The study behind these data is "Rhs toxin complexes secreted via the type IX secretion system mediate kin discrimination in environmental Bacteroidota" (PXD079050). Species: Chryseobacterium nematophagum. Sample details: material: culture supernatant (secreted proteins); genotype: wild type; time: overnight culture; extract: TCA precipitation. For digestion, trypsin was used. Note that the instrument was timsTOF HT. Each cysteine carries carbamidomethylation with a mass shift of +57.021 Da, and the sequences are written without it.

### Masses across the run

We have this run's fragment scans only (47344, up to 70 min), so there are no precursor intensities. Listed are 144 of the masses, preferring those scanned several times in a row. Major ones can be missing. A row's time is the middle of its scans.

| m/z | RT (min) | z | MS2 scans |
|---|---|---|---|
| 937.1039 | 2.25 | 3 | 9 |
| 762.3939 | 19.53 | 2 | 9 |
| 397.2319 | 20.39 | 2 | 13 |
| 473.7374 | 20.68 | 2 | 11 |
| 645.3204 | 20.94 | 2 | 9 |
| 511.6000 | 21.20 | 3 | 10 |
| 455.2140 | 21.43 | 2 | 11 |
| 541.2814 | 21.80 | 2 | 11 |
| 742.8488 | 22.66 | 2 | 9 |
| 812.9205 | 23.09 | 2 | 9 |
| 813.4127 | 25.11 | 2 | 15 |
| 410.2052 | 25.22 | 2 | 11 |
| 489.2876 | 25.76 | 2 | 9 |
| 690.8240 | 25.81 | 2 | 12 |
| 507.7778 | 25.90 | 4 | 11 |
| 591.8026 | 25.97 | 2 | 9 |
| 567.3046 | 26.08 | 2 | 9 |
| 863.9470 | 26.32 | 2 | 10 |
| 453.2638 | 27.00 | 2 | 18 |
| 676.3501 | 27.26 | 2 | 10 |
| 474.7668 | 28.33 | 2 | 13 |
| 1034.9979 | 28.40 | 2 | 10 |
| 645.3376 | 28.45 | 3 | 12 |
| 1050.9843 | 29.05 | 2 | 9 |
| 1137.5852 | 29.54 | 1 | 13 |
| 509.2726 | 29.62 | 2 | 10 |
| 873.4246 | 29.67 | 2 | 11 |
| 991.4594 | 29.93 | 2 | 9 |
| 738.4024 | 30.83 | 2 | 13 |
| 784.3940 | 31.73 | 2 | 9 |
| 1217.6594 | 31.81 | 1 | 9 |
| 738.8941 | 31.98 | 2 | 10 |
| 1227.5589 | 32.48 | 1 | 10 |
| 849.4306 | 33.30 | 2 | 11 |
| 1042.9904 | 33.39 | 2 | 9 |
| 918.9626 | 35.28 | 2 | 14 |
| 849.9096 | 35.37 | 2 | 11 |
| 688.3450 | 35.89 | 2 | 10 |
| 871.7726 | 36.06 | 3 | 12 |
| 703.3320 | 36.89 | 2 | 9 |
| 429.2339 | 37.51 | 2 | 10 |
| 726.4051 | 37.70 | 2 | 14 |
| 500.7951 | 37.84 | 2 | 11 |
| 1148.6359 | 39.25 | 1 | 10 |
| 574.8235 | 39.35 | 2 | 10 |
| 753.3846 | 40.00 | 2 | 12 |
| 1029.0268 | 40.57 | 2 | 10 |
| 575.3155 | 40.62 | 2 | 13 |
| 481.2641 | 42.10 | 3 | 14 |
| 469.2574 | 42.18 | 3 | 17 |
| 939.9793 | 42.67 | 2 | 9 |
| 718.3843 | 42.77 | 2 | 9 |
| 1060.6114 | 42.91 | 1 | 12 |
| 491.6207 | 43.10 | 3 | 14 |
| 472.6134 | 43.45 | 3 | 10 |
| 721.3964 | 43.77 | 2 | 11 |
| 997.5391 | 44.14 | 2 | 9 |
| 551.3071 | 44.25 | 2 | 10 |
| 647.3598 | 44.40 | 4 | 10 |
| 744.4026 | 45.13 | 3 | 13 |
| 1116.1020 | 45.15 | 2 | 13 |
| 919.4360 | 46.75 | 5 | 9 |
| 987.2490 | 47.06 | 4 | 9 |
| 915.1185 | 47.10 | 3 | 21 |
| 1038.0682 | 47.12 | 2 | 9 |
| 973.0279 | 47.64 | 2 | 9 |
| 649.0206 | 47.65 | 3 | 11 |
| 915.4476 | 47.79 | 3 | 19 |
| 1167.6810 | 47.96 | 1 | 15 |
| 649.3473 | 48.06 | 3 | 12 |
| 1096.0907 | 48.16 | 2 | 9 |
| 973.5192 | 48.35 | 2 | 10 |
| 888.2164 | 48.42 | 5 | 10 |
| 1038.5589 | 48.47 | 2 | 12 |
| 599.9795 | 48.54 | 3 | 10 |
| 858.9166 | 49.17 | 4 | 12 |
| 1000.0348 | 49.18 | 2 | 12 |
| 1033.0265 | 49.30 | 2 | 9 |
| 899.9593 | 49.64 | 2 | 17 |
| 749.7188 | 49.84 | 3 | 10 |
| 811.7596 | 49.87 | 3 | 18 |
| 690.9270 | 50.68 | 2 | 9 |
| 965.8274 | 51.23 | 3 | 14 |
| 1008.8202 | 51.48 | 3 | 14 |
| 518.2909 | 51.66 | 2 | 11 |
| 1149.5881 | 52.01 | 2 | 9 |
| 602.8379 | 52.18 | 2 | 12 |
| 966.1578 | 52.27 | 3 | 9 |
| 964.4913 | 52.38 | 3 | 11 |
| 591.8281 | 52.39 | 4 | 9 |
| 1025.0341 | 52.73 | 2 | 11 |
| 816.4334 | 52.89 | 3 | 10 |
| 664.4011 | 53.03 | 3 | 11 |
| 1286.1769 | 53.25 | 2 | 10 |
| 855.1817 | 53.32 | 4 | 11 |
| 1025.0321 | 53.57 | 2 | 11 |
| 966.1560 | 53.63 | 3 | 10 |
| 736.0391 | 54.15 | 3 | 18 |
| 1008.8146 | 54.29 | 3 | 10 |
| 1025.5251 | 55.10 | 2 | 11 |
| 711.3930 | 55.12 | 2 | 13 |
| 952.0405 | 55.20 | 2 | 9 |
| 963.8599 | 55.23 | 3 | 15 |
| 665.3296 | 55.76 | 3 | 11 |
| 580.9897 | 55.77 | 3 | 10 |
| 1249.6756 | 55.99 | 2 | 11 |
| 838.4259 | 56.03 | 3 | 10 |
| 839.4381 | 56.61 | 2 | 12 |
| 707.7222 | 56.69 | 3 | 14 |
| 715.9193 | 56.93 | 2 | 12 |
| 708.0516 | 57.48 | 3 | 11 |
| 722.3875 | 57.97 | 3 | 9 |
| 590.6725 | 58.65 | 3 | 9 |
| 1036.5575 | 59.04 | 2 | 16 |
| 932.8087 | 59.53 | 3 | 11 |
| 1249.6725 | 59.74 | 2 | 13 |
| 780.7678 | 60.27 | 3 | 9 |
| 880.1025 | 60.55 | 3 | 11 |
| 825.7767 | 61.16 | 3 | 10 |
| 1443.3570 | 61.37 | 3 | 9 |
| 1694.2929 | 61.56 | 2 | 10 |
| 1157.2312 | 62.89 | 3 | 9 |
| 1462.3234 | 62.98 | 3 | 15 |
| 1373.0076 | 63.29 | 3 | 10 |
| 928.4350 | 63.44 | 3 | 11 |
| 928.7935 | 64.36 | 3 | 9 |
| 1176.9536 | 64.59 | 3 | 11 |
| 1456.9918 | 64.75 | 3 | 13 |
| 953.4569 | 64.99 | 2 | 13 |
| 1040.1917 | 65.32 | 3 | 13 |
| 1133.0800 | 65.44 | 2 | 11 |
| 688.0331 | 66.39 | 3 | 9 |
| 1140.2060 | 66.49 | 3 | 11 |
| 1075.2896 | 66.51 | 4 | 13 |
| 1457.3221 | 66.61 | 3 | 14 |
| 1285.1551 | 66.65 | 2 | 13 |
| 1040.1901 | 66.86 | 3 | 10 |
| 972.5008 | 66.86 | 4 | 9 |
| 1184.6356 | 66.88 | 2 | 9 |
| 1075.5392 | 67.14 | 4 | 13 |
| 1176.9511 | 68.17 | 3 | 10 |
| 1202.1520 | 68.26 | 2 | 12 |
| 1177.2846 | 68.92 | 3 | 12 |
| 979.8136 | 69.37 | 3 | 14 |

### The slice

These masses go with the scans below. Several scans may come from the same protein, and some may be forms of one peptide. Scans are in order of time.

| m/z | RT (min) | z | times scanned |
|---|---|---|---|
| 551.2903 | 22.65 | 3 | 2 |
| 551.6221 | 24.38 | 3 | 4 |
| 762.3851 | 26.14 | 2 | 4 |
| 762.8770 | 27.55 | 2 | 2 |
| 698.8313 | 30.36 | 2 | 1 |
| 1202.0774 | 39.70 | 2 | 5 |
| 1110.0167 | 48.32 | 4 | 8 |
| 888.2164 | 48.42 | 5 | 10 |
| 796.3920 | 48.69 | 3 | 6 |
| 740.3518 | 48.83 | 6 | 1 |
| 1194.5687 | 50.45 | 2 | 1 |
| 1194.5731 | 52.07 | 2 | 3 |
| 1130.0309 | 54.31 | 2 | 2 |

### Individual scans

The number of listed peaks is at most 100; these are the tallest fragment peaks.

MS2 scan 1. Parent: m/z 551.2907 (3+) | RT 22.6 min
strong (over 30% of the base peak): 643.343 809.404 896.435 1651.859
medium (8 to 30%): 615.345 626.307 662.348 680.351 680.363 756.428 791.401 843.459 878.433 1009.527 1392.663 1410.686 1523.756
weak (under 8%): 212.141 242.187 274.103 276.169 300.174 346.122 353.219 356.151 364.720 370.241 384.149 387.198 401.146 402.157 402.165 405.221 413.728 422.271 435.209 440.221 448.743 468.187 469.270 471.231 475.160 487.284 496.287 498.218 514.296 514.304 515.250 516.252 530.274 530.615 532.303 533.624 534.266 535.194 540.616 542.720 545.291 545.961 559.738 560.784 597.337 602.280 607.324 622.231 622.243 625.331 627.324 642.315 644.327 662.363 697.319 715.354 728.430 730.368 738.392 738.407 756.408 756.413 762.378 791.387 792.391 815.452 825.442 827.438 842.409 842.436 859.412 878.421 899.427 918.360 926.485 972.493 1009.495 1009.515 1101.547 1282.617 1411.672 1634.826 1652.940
Explained peaks:
y3: 422.271
y5: 680.363
y6: 809.404
y7: 896.435
y8: 1009.515
y11: 1282.617
y12: 1410.686
y13: 1523.756
y13++: 762.378
b2: 242.187
b3: 370.241
b5: 514.296
b6: 643.343
b7: 756.428
b8: 843.459
b9: 972.493
b10: 1101.547
y5-H2O: 662.348
y6-H2O: 791.387
y6-NH3: 792.391
y7-H2O: 878.421
y9-H2O++: 560.784
y12-H2O: 1392.663
y12-NH3++: 697.319
b3-NH3: 353.219
b5-H2O: 496.287
b6-H2O: 625.331
b6-NH3: 626.307
b7-H2O: 738.407
b8-H2O: 825.442
a6: 615.345
a7: 728.430
p-H2O+++: 545.291
p: 1651.859
internal-SGE: 274.103
internal-FK: 276.169
internal-SEE: 346.122
internal-QSGE: 402.165
Peptide call: KIQSGEISEEEFKK
P(correct): 0.99

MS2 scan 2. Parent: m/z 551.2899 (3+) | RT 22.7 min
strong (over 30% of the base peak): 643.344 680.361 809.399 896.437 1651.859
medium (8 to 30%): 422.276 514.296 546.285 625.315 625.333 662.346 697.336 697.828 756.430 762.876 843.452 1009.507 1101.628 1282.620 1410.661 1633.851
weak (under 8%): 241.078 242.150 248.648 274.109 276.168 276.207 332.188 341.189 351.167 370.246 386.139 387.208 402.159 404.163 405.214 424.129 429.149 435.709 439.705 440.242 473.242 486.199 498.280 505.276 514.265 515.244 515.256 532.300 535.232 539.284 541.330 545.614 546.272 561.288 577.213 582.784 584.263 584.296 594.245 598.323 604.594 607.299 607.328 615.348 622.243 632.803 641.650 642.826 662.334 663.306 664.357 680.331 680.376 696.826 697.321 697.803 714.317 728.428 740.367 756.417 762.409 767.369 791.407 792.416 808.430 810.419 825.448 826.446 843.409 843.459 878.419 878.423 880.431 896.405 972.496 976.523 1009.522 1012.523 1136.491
The same precursor as scan 1 and at about the same time. Shared peaks include that scan's b9, y3, y5, y6, y7, y8, y11 and y12.
Explained peaks:
y3: 422.276
y4++: 276.168
y5: 680.361
y6: 809.399
y6++: 405.214
y7: 896.437
y8: 1009.522
y11: 1282.620
y12: 1410.661
b3: 370.246
b5: 514.296
b6: 643.344
b7: 756.430
b8: 843.459
b9: 972.496
y5-H2O: 662.346
y6-H2O: 791.407
y7-H2O: 878.423
y11-H2O++: 632.803
y12-H2O++: 696.826
y12-NH3++: 697.321
b4-NH3: 440.242
b5-H2O++: 248.648
b6-H2O: 625.333
b8-H2O: 825.448
b8-NH3: 826.446
b12-H2O++: 680.331
a6: 615.348
a7: 728.428
p-NH3+++: 545.614
p: 1651.859
internal-IQ: 242.150
internal-QSGE: 402.159
Peptide call: KIQSGEISEEEFKK
P(correct): 0.99

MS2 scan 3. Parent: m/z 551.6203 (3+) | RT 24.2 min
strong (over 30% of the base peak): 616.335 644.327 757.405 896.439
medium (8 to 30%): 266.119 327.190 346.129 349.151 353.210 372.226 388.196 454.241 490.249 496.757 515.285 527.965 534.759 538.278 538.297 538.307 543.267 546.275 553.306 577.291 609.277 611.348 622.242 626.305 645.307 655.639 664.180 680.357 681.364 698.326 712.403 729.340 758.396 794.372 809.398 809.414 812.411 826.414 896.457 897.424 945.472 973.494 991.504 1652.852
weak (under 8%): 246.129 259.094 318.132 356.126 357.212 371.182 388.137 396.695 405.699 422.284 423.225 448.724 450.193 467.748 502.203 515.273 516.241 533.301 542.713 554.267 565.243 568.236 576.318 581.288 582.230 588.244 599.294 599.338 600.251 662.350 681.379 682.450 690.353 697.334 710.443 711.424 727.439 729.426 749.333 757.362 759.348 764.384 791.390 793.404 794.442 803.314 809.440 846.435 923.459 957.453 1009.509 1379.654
Against scan 1, this peptide measures about 0.99 Da heavier. Shared peaks include that scan's y5, y6, y7 and y8. Moved by the same mass: scan 1's b5 to 515.285, b6 to 644.327, b7 to 757.405, b9 to 973.494.
Explained peaks:
y3: 422.284
y5: 680.357
y6: 809.398
y7: 896.439
y7++: 448.724
y8: 1009.509
b5: 515.285
b6: 644.327
b7: 757.405
b9: 973.494
y4-H2O: 533.301
y5-H2O: 662.350
y6-H2O: 791.390
y6-NH3++: 396.695
y8-H2O: 991.504
y8-NH3++: 496.757
y12-H2O++: 697.334
b6-H2O: 626.305
a6: 616.335
p: 1652.852
internal-EEE: 388.137
Peptide call: KIQ[Deamidated]SGEISEEEFKK
P(correct): 0.75

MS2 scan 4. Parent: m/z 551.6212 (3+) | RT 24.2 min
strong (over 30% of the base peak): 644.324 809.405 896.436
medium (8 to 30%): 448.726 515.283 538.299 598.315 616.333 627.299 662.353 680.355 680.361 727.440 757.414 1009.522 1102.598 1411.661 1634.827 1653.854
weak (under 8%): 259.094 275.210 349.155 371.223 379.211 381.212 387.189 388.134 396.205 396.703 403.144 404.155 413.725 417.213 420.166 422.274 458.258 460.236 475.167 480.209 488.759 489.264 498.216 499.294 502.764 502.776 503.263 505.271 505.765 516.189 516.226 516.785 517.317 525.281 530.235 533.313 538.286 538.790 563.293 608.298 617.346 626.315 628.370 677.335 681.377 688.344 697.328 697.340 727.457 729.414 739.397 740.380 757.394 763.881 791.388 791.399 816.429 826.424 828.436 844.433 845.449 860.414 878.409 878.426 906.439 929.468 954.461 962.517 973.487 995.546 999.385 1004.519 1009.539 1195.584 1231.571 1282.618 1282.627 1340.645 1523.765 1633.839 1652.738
Relative to scan 1, this peptide measures about 0.99 Da heavier. The peaks in common include that scan's y3, y5, y6, y7, y8 and y11. Moved by the same mass: scan 1's b5 to 515.283, b6 to 644.324, b7 to 757.414, b8 to 844.433, b9 to 973.487.
Explained peaks:
y2: 275.210
y3: 422.274
y5: 680.361
y6: 809.405
y7: 896.436
y7++: 448.726
y8: 1009.522
y8++: 505.271
y10: 1195.584
y11: 1282.618
y12: 1411.661
b4: 458.258
b5: 515.283
b6: 644.324
b7: 757.414
b7++: 379.211
b8: 844.433
b9: 973.487
b11: 1231.571
y4-H2O: 533.313
y5-H2O: 662.353
y6-H2O: 791.388
y6-H2O++: 396.205
y7-H2O: 878.426
y12-H2O++: 697.328
b6-H2O: 626.315
b6-NH3: 627.299
b7-H2O: 739.397
b7-NH3: 740.380
b8-H2O: 826.424
b8-H2O++: 413.725
a6: 616.333
a7: 729.414
internal-EE: 259.094
internal-IQ[Deamidated]SG: 387.189
internal-EEE: 388.134
internal-Q[Deamidated]SGE: 403.144
internal-SEEE: 475.167
Peptide call: KIQ[Deamidated]SGEISEEEFKK
P(correct): 0.99

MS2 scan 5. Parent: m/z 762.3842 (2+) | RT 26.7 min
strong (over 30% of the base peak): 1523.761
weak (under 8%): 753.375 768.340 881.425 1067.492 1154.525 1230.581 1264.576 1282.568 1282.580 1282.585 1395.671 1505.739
Compared with scan 2, this peptide measures about 128.09 Da lighter. Moved by the same mass: scan 2's y7 to 768.340 (y6 here), y8 to 881.425 (y7 here), y11 to 1154.525 (y10 here), y12 to 1282.580 (y11 here).
Explained peaks:
y6: 768.340
y7: 881.425
y9: 1067.492
y10: 1154.525
y11: 1282.580
y12: 1395.671
b11: 1230.581
y11-H2O: 1264.576
p-H2O++: 753.375
p: 1523.761
Peptide call: KIQSGEISEEEFK
P(correct): 0.90

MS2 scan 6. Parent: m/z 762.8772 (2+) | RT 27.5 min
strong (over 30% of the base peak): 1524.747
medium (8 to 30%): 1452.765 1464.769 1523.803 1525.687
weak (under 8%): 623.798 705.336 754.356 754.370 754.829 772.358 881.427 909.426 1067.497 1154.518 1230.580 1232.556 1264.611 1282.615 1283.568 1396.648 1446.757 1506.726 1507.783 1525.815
Relative to scan 5, this peptide measures about 0.99 Da heavier. The peaks in common include that scan's y7, y9 and y10. Moved by the same mass: that scan's y11 to 1283.568, y12 to 1396.648.
Explained peaks:
y7: 881.427
y9: 1067.497
y10: 1154.518
y11: 1283.568
y12: 1396.648
p-NH3++: 754.356
p: 1524.747
Peptide call: KIQ[Deamidated]SGEISEEEFK
P(correct): 0.85

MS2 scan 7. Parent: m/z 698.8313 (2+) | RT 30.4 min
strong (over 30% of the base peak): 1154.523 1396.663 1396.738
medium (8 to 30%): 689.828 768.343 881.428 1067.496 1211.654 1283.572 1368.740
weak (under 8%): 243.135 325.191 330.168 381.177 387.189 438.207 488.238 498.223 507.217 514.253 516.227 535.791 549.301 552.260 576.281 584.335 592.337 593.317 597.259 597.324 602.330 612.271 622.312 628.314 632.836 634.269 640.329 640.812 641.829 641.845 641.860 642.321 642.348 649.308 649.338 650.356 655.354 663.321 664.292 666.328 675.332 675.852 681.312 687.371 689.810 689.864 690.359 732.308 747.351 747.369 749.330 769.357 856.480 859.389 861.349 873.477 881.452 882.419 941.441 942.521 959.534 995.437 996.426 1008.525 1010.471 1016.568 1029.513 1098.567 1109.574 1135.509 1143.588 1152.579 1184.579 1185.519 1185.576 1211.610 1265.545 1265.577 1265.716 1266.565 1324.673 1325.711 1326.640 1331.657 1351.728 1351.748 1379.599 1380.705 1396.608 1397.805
Against scan 6, this peptide measures about 128.09 Da lighter. Recurring here: scan 6's y7, y9, y10 and y11.
Explained peaks:
y5: 681.312
y6: 768.343
y7: 881.428
y8: 1010.471
y9: 1067.496
y10: 1154.523
y11: 1283.572
b2: 243.135
b3: 330.168
b4: 387.189
b5: 516.227
y5-NH3: 664.292
y11-H2O: 1265.545
b5-H2O: 498.223
a5: 488.238
p-H2O++: 689.828
Peptide call: IQ[Deamidated]SGEISEEEFK
P(correct): 0.99

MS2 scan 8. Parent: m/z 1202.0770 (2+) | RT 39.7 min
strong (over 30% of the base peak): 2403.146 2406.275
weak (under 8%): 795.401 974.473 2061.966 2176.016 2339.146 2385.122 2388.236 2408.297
Explained peaks:
y16++: 974.473
y17: 2061.966
y18: 2176.016
b7: 795.401
p: 2403.146
Peptide call: NINNPEIDTYM[Oxidation]SSYIDELKK
P(correct): 0.60

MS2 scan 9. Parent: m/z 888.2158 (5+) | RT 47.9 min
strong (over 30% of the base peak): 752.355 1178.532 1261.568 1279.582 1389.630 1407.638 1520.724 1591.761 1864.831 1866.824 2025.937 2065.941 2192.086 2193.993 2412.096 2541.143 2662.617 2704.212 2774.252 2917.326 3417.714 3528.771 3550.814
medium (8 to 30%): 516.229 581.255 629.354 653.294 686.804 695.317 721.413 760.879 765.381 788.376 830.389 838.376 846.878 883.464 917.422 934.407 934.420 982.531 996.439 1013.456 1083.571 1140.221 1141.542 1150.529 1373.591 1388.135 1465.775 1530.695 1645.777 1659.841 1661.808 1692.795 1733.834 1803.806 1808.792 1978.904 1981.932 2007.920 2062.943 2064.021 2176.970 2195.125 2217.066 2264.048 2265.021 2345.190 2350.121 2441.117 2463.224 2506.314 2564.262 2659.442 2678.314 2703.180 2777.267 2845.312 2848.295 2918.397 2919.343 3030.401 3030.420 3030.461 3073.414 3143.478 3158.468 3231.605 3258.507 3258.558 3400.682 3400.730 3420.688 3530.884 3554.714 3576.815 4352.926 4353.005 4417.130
Explained peaks:
y10: 1141.542
y14: 1530.695
y16: 1808.792
y18: 1978.904
y19: 2065.941
y20: 2193.993
y21: 2265.021
y22: 2412.096
y23: 2541.143
y24: 2704.212
y25++: 1388.135
y27: 2917.326
y28: 3030.401
y29: 3158.468
b7: 830.389
b8: 917.422
b9++: 516.229
b10: 1178.532
b11: 1279.582
b12: 1407.638
b13: 1520.724
b14: 1591.761
b16: 1733.834
b18: 2025.937
y15-H2O++: 838.376
y20-NH3: 2176.970
b10-NH3++: 581.255
b11-H2O: 1261.568
b12-H2O: 1389.630
b12-H2O++: 695.317
b13-NH3++: 752.355
b15-NH3: 1645.777
b18-H2O: 2007.920
b22-H2O: 2441.117
Peptide call: RPNGYNQSNFTQIAAAYEFAQSIGDYSTNSPNHHGTPPQ[Deamidated]R
P(correct): 0.50
Other candidates: RPNGYNQSNFTQIAAAYEFAQSIGDYSTNSPN[Deamidated]HHGTPPQR (confidence 0.30)

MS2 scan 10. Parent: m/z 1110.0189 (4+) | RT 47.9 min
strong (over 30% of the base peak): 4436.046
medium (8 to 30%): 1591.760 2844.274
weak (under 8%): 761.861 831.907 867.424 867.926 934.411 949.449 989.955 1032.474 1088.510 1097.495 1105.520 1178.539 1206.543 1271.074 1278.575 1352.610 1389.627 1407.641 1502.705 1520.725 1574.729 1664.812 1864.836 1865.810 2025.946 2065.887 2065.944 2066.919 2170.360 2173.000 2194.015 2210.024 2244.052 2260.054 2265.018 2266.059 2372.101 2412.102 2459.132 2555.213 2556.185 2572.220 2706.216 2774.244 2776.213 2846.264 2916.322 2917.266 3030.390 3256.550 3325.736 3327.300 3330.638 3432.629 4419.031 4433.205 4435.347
Explained peaks:
y17: 1865.810
y18++: 989.955
y19: 2065.944
y20: 2194.015
y20++: 1097.495
y21: 2265.018
y22: 2412.102
y22++: 1206.543
y23++: 1271.074
y24++: 1352.610
y26: 2846.264
y26+++: 949.449
y27: 2917.266
y28: 3030.390
b10: 1178.539
b12: 1407.641
b13: 1520.725
b14: 1591.760
b15++: 831.907
b16++: 867.424
b18: 2025.946
b19: 2173.000
b20: 2244.052
b21: 2372.101
b22: 2459.132
b23: 2572.220
y20-H2O++: 1088.510
b12-H2O: 1389.627
b13-H2O: 1502.705
b14-NH3: 1574.729
b23-NH3: 2555.213
p-H2O++++: 1105.520
Peptide call: RPNGYNQSNFTQIAAAYEFAQSIGDYSTNSPNHHGTPPQ[Deamidated]R
P(correct): 0.35
Other candidates: RPNGYNQSNFTQIAAAYEFAQSIGDYSTNSPN[Deamidated]HHGTPPQR (confidence 0.25); RPNGYNQSNFTQIAAAYEFAQSIGDYSTN[Deamidated]SPNHHGTPPQR (confidence 0.20)

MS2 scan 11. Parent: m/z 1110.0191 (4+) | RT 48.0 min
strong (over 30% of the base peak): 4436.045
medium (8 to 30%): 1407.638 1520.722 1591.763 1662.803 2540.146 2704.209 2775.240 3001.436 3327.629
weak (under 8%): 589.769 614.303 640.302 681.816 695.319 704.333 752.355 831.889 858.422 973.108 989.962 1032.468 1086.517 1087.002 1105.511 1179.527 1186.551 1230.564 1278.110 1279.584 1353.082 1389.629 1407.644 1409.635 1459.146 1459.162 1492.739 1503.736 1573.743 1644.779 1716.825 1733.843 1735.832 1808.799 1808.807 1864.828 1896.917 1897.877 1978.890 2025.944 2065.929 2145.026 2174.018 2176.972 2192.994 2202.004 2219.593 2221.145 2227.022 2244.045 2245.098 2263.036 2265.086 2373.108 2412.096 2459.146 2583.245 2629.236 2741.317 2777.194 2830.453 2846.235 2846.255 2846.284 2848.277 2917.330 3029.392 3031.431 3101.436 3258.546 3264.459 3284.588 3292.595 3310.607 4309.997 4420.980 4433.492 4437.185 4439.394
Explained peaks:
y11++: 614.303
y16: 1808.799
y18: 1978.890
y18++: 989.962
y19: 2065.929
y22: 2412.096
y24: 2704.209
y25: 2775.240
y26: 2846.284
y27: 2917.330
y27++: 1459.162
y27+++: 973.108
b10++: 589.769
b11: 1279.584
b11++: 640.302
b12: 1407.638
b12++: 704.333
b13: 1520.722
b14: 1591.763
b15: 1662.803
b16: 1733.843
b17: 1896.917
b18: 2025.944
b19++: 1087.002
b20: 2244.045
b21++: 1186.551
b22: 2459.146
b24: 2629.236
y20-NH3: 2176.972
b12-H2O: 1389.629
b12-H2O++: 695.319
b13-NH3++: 752.355
b14-H2O: 1573.743
b15-H2O: 1644.779
b16-NH3: 1716.825
b16-H2O++: 858.422
b20-NH3: 2227.022
b23-NH3++: 1278.110
a13: 1492.739
p-H2O++++: 1105.511
Peptide call: RPNGYNQSNFTQIAAAYEFAQSIGDYSTN[Deamidated]SPNHHGTPPQR
P(correct): 0.65
Other candidates: RPNGYNQSNFTQIAAAYEFAQSIGDYSTNSPNHHGTPPQ[Deamidated]R (confidence 0.05); RPNGYNQSNFTQIAAAYEFAQSIGDYSTNSPN[Deamidated]HHGTPPQR (confidence 0.05)

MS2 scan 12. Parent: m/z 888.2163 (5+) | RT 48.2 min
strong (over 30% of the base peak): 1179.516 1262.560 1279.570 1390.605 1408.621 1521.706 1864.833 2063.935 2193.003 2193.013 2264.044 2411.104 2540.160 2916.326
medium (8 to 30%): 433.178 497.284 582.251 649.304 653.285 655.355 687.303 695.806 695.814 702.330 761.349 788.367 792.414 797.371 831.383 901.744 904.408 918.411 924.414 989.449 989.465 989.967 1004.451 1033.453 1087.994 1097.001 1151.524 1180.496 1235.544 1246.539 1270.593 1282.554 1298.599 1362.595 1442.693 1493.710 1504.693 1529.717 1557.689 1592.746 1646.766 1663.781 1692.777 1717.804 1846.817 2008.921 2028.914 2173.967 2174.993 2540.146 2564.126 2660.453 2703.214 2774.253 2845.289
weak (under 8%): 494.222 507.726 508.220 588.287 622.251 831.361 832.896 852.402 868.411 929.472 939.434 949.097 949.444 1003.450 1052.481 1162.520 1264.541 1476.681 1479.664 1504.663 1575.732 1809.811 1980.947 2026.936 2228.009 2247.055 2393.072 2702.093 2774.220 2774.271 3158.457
Explained peaks:
y4: 497.284
y6: 655.355
y7: 792.414
y8: 929.472
y13: 1442.693
y14: 1529.717
y15: 1692.777
y16++: 904.408
y17: 1864.833
y18++: 989.465
y20: 2193.003
y20++: 1097.001
y21: 2264.044
y22: 2411.104
y23: 2540.160
y23++: 1270.593
y24: 2703.214
y24+++: 901.744
y25: 2774.253
y26: 2845.289
y26+++: 949.097
y27: 2916.326
b5: 588.287
b6: 702.330
b7: 831.383
b8: 918.411
b10: 1179.516
b12: 1408.621
b13: 1521.706
b13++: 761.349
b14: 1592.746
b15: 1663.781
b17++: 949.444
b18: 2026.936
b19: 2173.967
y17-H2O: 1846.817
y17-NH3++: 924.414
y20-H2O: 2174.993
y20-H2O++: 1087.994
y22-H2O: 2393.072
b9-H2O++: 507.726
b9-NH3++: 508.220
b11-H2O: 1262.560
b12-H2O: 1390.605
b12-H2O++: 695.814
b13-NH3: 1504.693
b14-NH3: 1575.732
b14-NH3++: 788.367
b15-NH3: 1646.766
b16-NH3: 1717.804
b18-H2O: 2008.921
b20-NH3: 2228.009
a10: 1151.524
a13: 1493.710
y18++ isotope: 989.967
Peptide call: RPNGYNQ[Deamidated]SNFTQIAAAYEFAQSIGDYSTNSPNHHGTPPQR
P(correct): 0.95

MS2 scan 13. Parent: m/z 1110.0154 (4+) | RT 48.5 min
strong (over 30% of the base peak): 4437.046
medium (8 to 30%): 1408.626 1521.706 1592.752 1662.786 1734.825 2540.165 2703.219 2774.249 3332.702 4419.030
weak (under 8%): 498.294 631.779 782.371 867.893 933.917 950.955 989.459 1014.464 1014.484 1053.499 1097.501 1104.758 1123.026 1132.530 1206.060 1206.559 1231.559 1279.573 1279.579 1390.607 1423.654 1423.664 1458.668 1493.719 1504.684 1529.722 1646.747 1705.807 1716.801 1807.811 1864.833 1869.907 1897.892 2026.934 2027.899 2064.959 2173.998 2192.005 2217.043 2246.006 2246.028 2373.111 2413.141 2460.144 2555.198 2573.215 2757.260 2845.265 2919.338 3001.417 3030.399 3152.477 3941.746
Same neutral mass as scan 12, in a different charge state and at about the same time. A modification may sit on another residue here, which would move the fragments between the two sites. The peaks in common include that scan's b19, y14, y17, y18++, y23, y24, y25 and y26.
Explained peaks:
y14: 1529.722
y16: 1807.811
y17: 1864.833
y18++: 989.459
y19: 2064.959
y21++: 1132.530
y22++: 1206.060
y23: 2540.165
y24: 2703.219
y25: 2774.249
y26: 2845.265
y27++: 1458.668
y29+++: 1053.499
b11: 1279.579
b12: 1408.626
b13: 1521.706
b14: 1592.752
b16: 1734.825
b17: 1897.892
b18: 2026.934
b19: 2173.998
b20++: 1123.026
b21: 2373.111
b22: 2460.144
b23: 2573.215
y21-H2O: 2246.028
y25-NH3: 2757.260
b11-NH3++: 631.779
b12-H2O: 1390.607
b13-NH3: 1504.684
b15-NH3: 1646.747
b16-H2O: 1716.801
b23-H2O: 2555.198
a13: 1493.719
p: 4437.046
y22++ isotope: 1206.559
Peptide call: RPNGYNQSNFTQ[Deamidated]IAAAYEFAQSIGDYSTNSPNHHGTPPQR
P(correct): 0.65
Other candidates: RPN[Deamidated]GYNQSNFTQIAAAYEFAQSIGDYSTNSPNHHGTPPQR (confidence 0.15)

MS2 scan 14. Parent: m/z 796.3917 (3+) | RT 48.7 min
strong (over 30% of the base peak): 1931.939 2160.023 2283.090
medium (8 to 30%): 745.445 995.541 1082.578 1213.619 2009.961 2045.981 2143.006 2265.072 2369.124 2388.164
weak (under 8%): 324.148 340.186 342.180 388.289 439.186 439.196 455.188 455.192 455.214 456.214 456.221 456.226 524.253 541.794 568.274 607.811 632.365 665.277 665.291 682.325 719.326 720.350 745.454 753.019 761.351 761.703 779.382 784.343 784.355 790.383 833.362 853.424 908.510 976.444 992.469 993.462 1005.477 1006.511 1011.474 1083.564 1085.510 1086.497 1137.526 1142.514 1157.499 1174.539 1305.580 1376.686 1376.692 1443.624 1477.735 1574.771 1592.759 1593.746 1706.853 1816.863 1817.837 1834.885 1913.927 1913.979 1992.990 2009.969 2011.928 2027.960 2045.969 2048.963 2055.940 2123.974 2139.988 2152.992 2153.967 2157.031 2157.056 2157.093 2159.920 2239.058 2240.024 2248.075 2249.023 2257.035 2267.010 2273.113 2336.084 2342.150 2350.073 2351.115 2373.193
Explained peaks:
y3: 388.289
y5: 632.365
y6: 745.445
y7: 908.510
y8: 995.541
y9: 1082.578
y9++: 541.794
y10: 1213.619
y11: 1376.686
y12: 1477.735
y13: 1592.759
y14++: 853.424
y15: 1834.885
y16: 1931.939
y17: 2045.969
y18: 2160.023
y19: 2273.113
b3: 342.180
b4: 456.221
b6: 682.325
b9: 1011.474
b10: 1174.539
b11: 1305.580
y15-H2O: 1816.863
y15-NH3: 1817.837
y16-H2O: 1913.927
y17-H2O: 2027.960
y18-NH3: 2143.006
b4-NH3: 439.196
b6-NH3: 665.291
b9-H2O: 993.462
p-H2O+++: 790.383
internal-PEI: 340.186
internal-NNPE: 455.192
internal-PEID: 455.214
internal-PEIDTY: 719.326
Peptide call: NINNPEIDTYMSSYIDELKK
P(correct): 0.99

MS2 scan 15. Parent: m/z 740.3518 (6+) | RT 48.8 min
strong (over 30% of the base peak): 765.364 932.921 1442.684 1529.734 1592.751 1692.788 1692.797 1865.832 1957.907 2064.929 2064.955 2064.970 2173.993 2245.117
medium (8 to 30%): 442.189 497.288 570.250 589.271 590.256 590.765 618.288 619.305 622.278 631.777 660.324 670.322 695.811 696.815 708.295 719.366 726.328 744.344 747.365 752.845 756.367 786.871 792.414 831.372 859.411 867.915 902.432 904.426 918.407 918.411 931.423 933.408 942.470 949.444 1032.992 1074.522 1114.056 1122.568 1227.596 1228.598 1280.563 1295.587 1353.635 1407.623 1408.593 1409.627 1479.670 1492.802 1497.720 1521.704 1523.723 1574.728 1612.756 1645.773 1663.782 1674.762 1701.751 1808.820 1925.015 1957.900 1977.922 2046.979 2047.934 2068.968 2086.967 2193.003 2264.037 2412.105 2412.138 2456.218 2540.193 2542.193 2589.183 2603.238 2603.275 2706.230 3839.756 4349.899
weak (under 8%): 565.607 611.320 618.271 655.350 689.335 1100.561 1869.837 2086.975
The same neutral mass as scan 12, in a different charge state. A modification may sit on another residue here, which would move the fragments between the two sites. Shared peaks include scan 12's y7, y13, y14, y15, y16++, y20, y21 and y23.
Explained peaks:
y4: 497.288
y6: 655.350
y7: 792.414
y11: 1227.596
y13: 1442.684
y14: 1529.734
y14++: 765.364
y15: 1692.788
y16++: 904.426
y17++: 932.921
y17+++: 622.278
y18: 1977.922
y19: 2064.955
y19++: 1032.992
y20: 2193.003
y21: 2264.037
y23: 2540.193
b5: 589.271
b7: 831.372
b8: 918.407
b10++: 590.256
b11: 1280.563
b13: 1521.704
b14: 1592.751
b15: 1663.782
b16++: 867.915
b17++: 949.444
b19: 2173.993
b35: 3839.756
y10-H2O: 1122.568
y14-H2O++: 756.367
y15-H2O: 1674.762
y19-NH3: 2047.934
b11-H2O++: 631.777
b12-H2O++: 695.811
b13-NH3++: 752.845
b14-H2O: 1574.728
b15-H2O: 1645.773
b16-NH3++: 859.411
y11 isotope: 1228.598
Peptide call: RPN[Deamidated]GYNQSNFTQIAAAYEFAQSIGDYSTNSPNHHGTPPQR
P(correct): 0.90

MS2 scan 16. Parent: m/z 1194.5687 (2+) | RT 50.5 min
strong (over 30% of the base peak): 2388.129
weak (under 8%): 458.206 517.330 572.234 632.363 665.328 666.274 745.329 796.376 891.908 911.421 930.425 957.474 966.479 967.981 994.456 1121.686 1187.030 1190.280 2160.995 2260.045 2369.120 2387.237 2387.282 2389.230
Explained peaks:
y4: 517.330
y5: 632.363
y16++: 966.479
y18: 2160.995
b7: 796.376
b8: 911.421
y16-H2O++: 957.474
b6-NH3: 666.274
b9-H2O: 994.456
p: 2388.129
Peptide call: NIN[Deamidated]NPEIDTYMSSYIDELKK
P(correct): 0.55
Other candidates: NINN[Deamidated]PEIDTYMSSYIDELKK (confidence 0.20); N[Deamidated]INNPEIDTYMSSYIDELKK (confidence 0.10)

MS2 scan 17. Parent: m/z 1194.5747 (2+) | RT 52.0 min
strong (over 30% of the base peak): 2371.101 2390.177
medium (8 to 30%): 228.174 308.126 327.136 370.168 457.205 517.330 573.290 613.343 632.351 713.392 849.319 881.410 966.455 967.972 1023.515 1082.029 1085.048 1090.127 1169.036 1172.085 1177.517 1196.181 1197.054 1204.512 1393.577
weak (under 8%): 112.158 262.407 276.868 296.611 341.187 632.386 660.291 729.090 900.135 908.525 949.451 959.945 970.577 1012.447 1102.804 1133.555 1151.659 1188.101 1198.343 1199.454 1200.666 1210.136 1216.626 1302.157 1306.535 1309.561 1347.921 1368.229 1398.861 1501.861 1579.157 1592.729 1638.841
Explained peaks:
y4: 517.330
y5: 632.351
y13: 1592.729
y16++: 966.455
b4: 457.205
b9: 1012.447
b11: 1306.535
b12: 1393.577
Peptide call: N[Deamidated]INNPEIDTYMSSYIDELKK
P(correct): 0.45
Other candidates: NIN[Deamidated]NPEIDTYMSSYIDELKK (confidence 0.20); NINN[Deamidated]PEIDTYMSSYIDELKK (confidence 0.20)

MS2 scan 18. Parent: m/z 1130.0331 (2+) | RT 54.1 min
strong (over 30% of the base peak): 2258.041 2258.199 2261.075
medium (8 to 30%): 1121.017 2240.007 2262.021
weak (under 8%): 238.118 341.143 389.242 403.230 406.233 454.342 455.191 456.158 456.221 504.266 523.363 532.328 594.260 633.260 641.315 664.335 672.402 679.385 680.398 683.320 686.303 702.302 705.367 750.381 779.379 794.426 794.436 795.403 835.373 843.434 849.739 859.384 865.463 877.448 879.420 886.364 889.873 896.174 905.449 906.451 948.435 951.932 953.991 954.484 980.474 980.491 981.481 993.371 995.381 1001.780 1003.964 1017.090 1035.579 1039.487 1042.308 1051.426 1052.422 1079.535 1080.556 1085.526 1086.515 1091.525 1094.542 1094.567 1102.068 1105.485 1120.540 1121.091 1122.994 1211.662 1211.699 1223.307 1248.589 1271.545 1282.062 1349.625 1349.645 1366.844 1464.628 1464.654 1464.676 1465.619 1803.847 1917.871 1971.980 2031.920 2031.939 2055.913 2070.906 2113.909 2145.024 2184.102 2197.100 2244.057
Against scan 14, this peptide measures about 128.10 Da lighter. Recurring here: that scan's b4. Shifted by that mass: that scan's y5 to 504.266 (y4 here), y9 to 954.484 (y8 here), y10 to 1085.526 (y9 here), y11 to 1248.589 (y10 here), y12 to 1349.625 (y11 here).
Explained peaks:
y3: 389.242
y4: 504.266
y8: 954.484
y9: 1085.526
y10: 1248.589
y11: 1349.625
y12: 1464.654
y15: 1803.847
y16: 1917.871
y17: 2031.920
y18: 2145.024
b4: 456.221
b7: 795.403
p-H2O++: 1121.017
Peptide call: NINNPEIDTYMSSYIDELK
P(correct): 0.90

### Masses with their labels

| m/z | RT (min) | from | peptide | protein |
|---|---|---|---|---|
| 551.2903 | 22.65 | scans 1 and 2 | KIQSGEISEEEFKK | Metalloprotease (A0A3M7LD28) |
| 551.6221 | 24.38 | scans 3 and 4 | KIQ[Deamidated]SGEISEEEFKK | Metalloprotease (A0A3M7LD28) |
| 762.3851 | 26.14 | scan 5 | KIQSGEISEEEFK | Metalloprotease (A0A3M7LD28) |
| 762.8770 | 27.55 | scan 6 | KIQ[Deamidated]SGEISEEEFK | Metalloprotease (A0A3M7LD28) |
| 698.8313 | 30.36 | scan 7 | IQ[Deamidated]SGEISEEEFK | Metalloprotease (A0A3M7LD28) |
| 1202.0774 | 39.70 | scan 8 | NINNPEIDTYM[Oxidation]SSYIDELKK (uncertain) | Metalloprotease (A0A3M7LD28), if the peptide is right |
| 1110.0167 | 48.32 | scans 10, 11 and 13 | RPNGYNQSNFTQIAAAYEFAQSIGDYSTN[Deamidated]SPNHHGTPPQR (uncertain) | Metalloprotease (A0A3M7LD28), if the peptide is right |
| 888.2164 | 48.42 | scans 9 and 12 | RPNGYNQ[Deamidated]SNFTQIAAAYEFAQSIGDYSTNSPNHHGTPPQR | Metalloprotease (A0A3M7LD28) |
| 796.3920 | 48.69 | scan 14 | NINNPEIDTYMSSYIDELKK | Metalloprotease (A0A3M7LD28) |
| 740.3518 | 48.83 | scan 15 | RPN[Deamidated]GYNQSNFTQIAAAYEFAQSIGDYSTNSPNHHGTPPQR | Metalloprotease (A0A3M7LD28) |
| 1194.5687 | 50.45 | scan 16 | NIN[Deamidated]NPEIDTYMSSYIDELKK (site uncertain) | Metalloprotease (A0A3M7LD28) |
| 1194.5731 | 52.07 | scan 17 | N[Deamidated]INNPEIDTYMSSYIDELKK (site uncertain) | Metalloprotease (A0A3M7LD28) |
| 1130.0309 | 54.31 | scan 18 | NINNPEIDTYMSSYIDELK | Metalloprotease (A0A3M7LD28) |

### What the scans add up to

- Scans 1, 2, 4, 5, 6, 7, 12, 14, 15, 16, 17 and 18: 6 peptides of Metalloprotease (D1632_01470, A0A3M7LD28). These scans cover residues 181-220 and 261-293 of its 295 residues. Scans 3, 8, 9, 10, 11 and 13 may belong here too.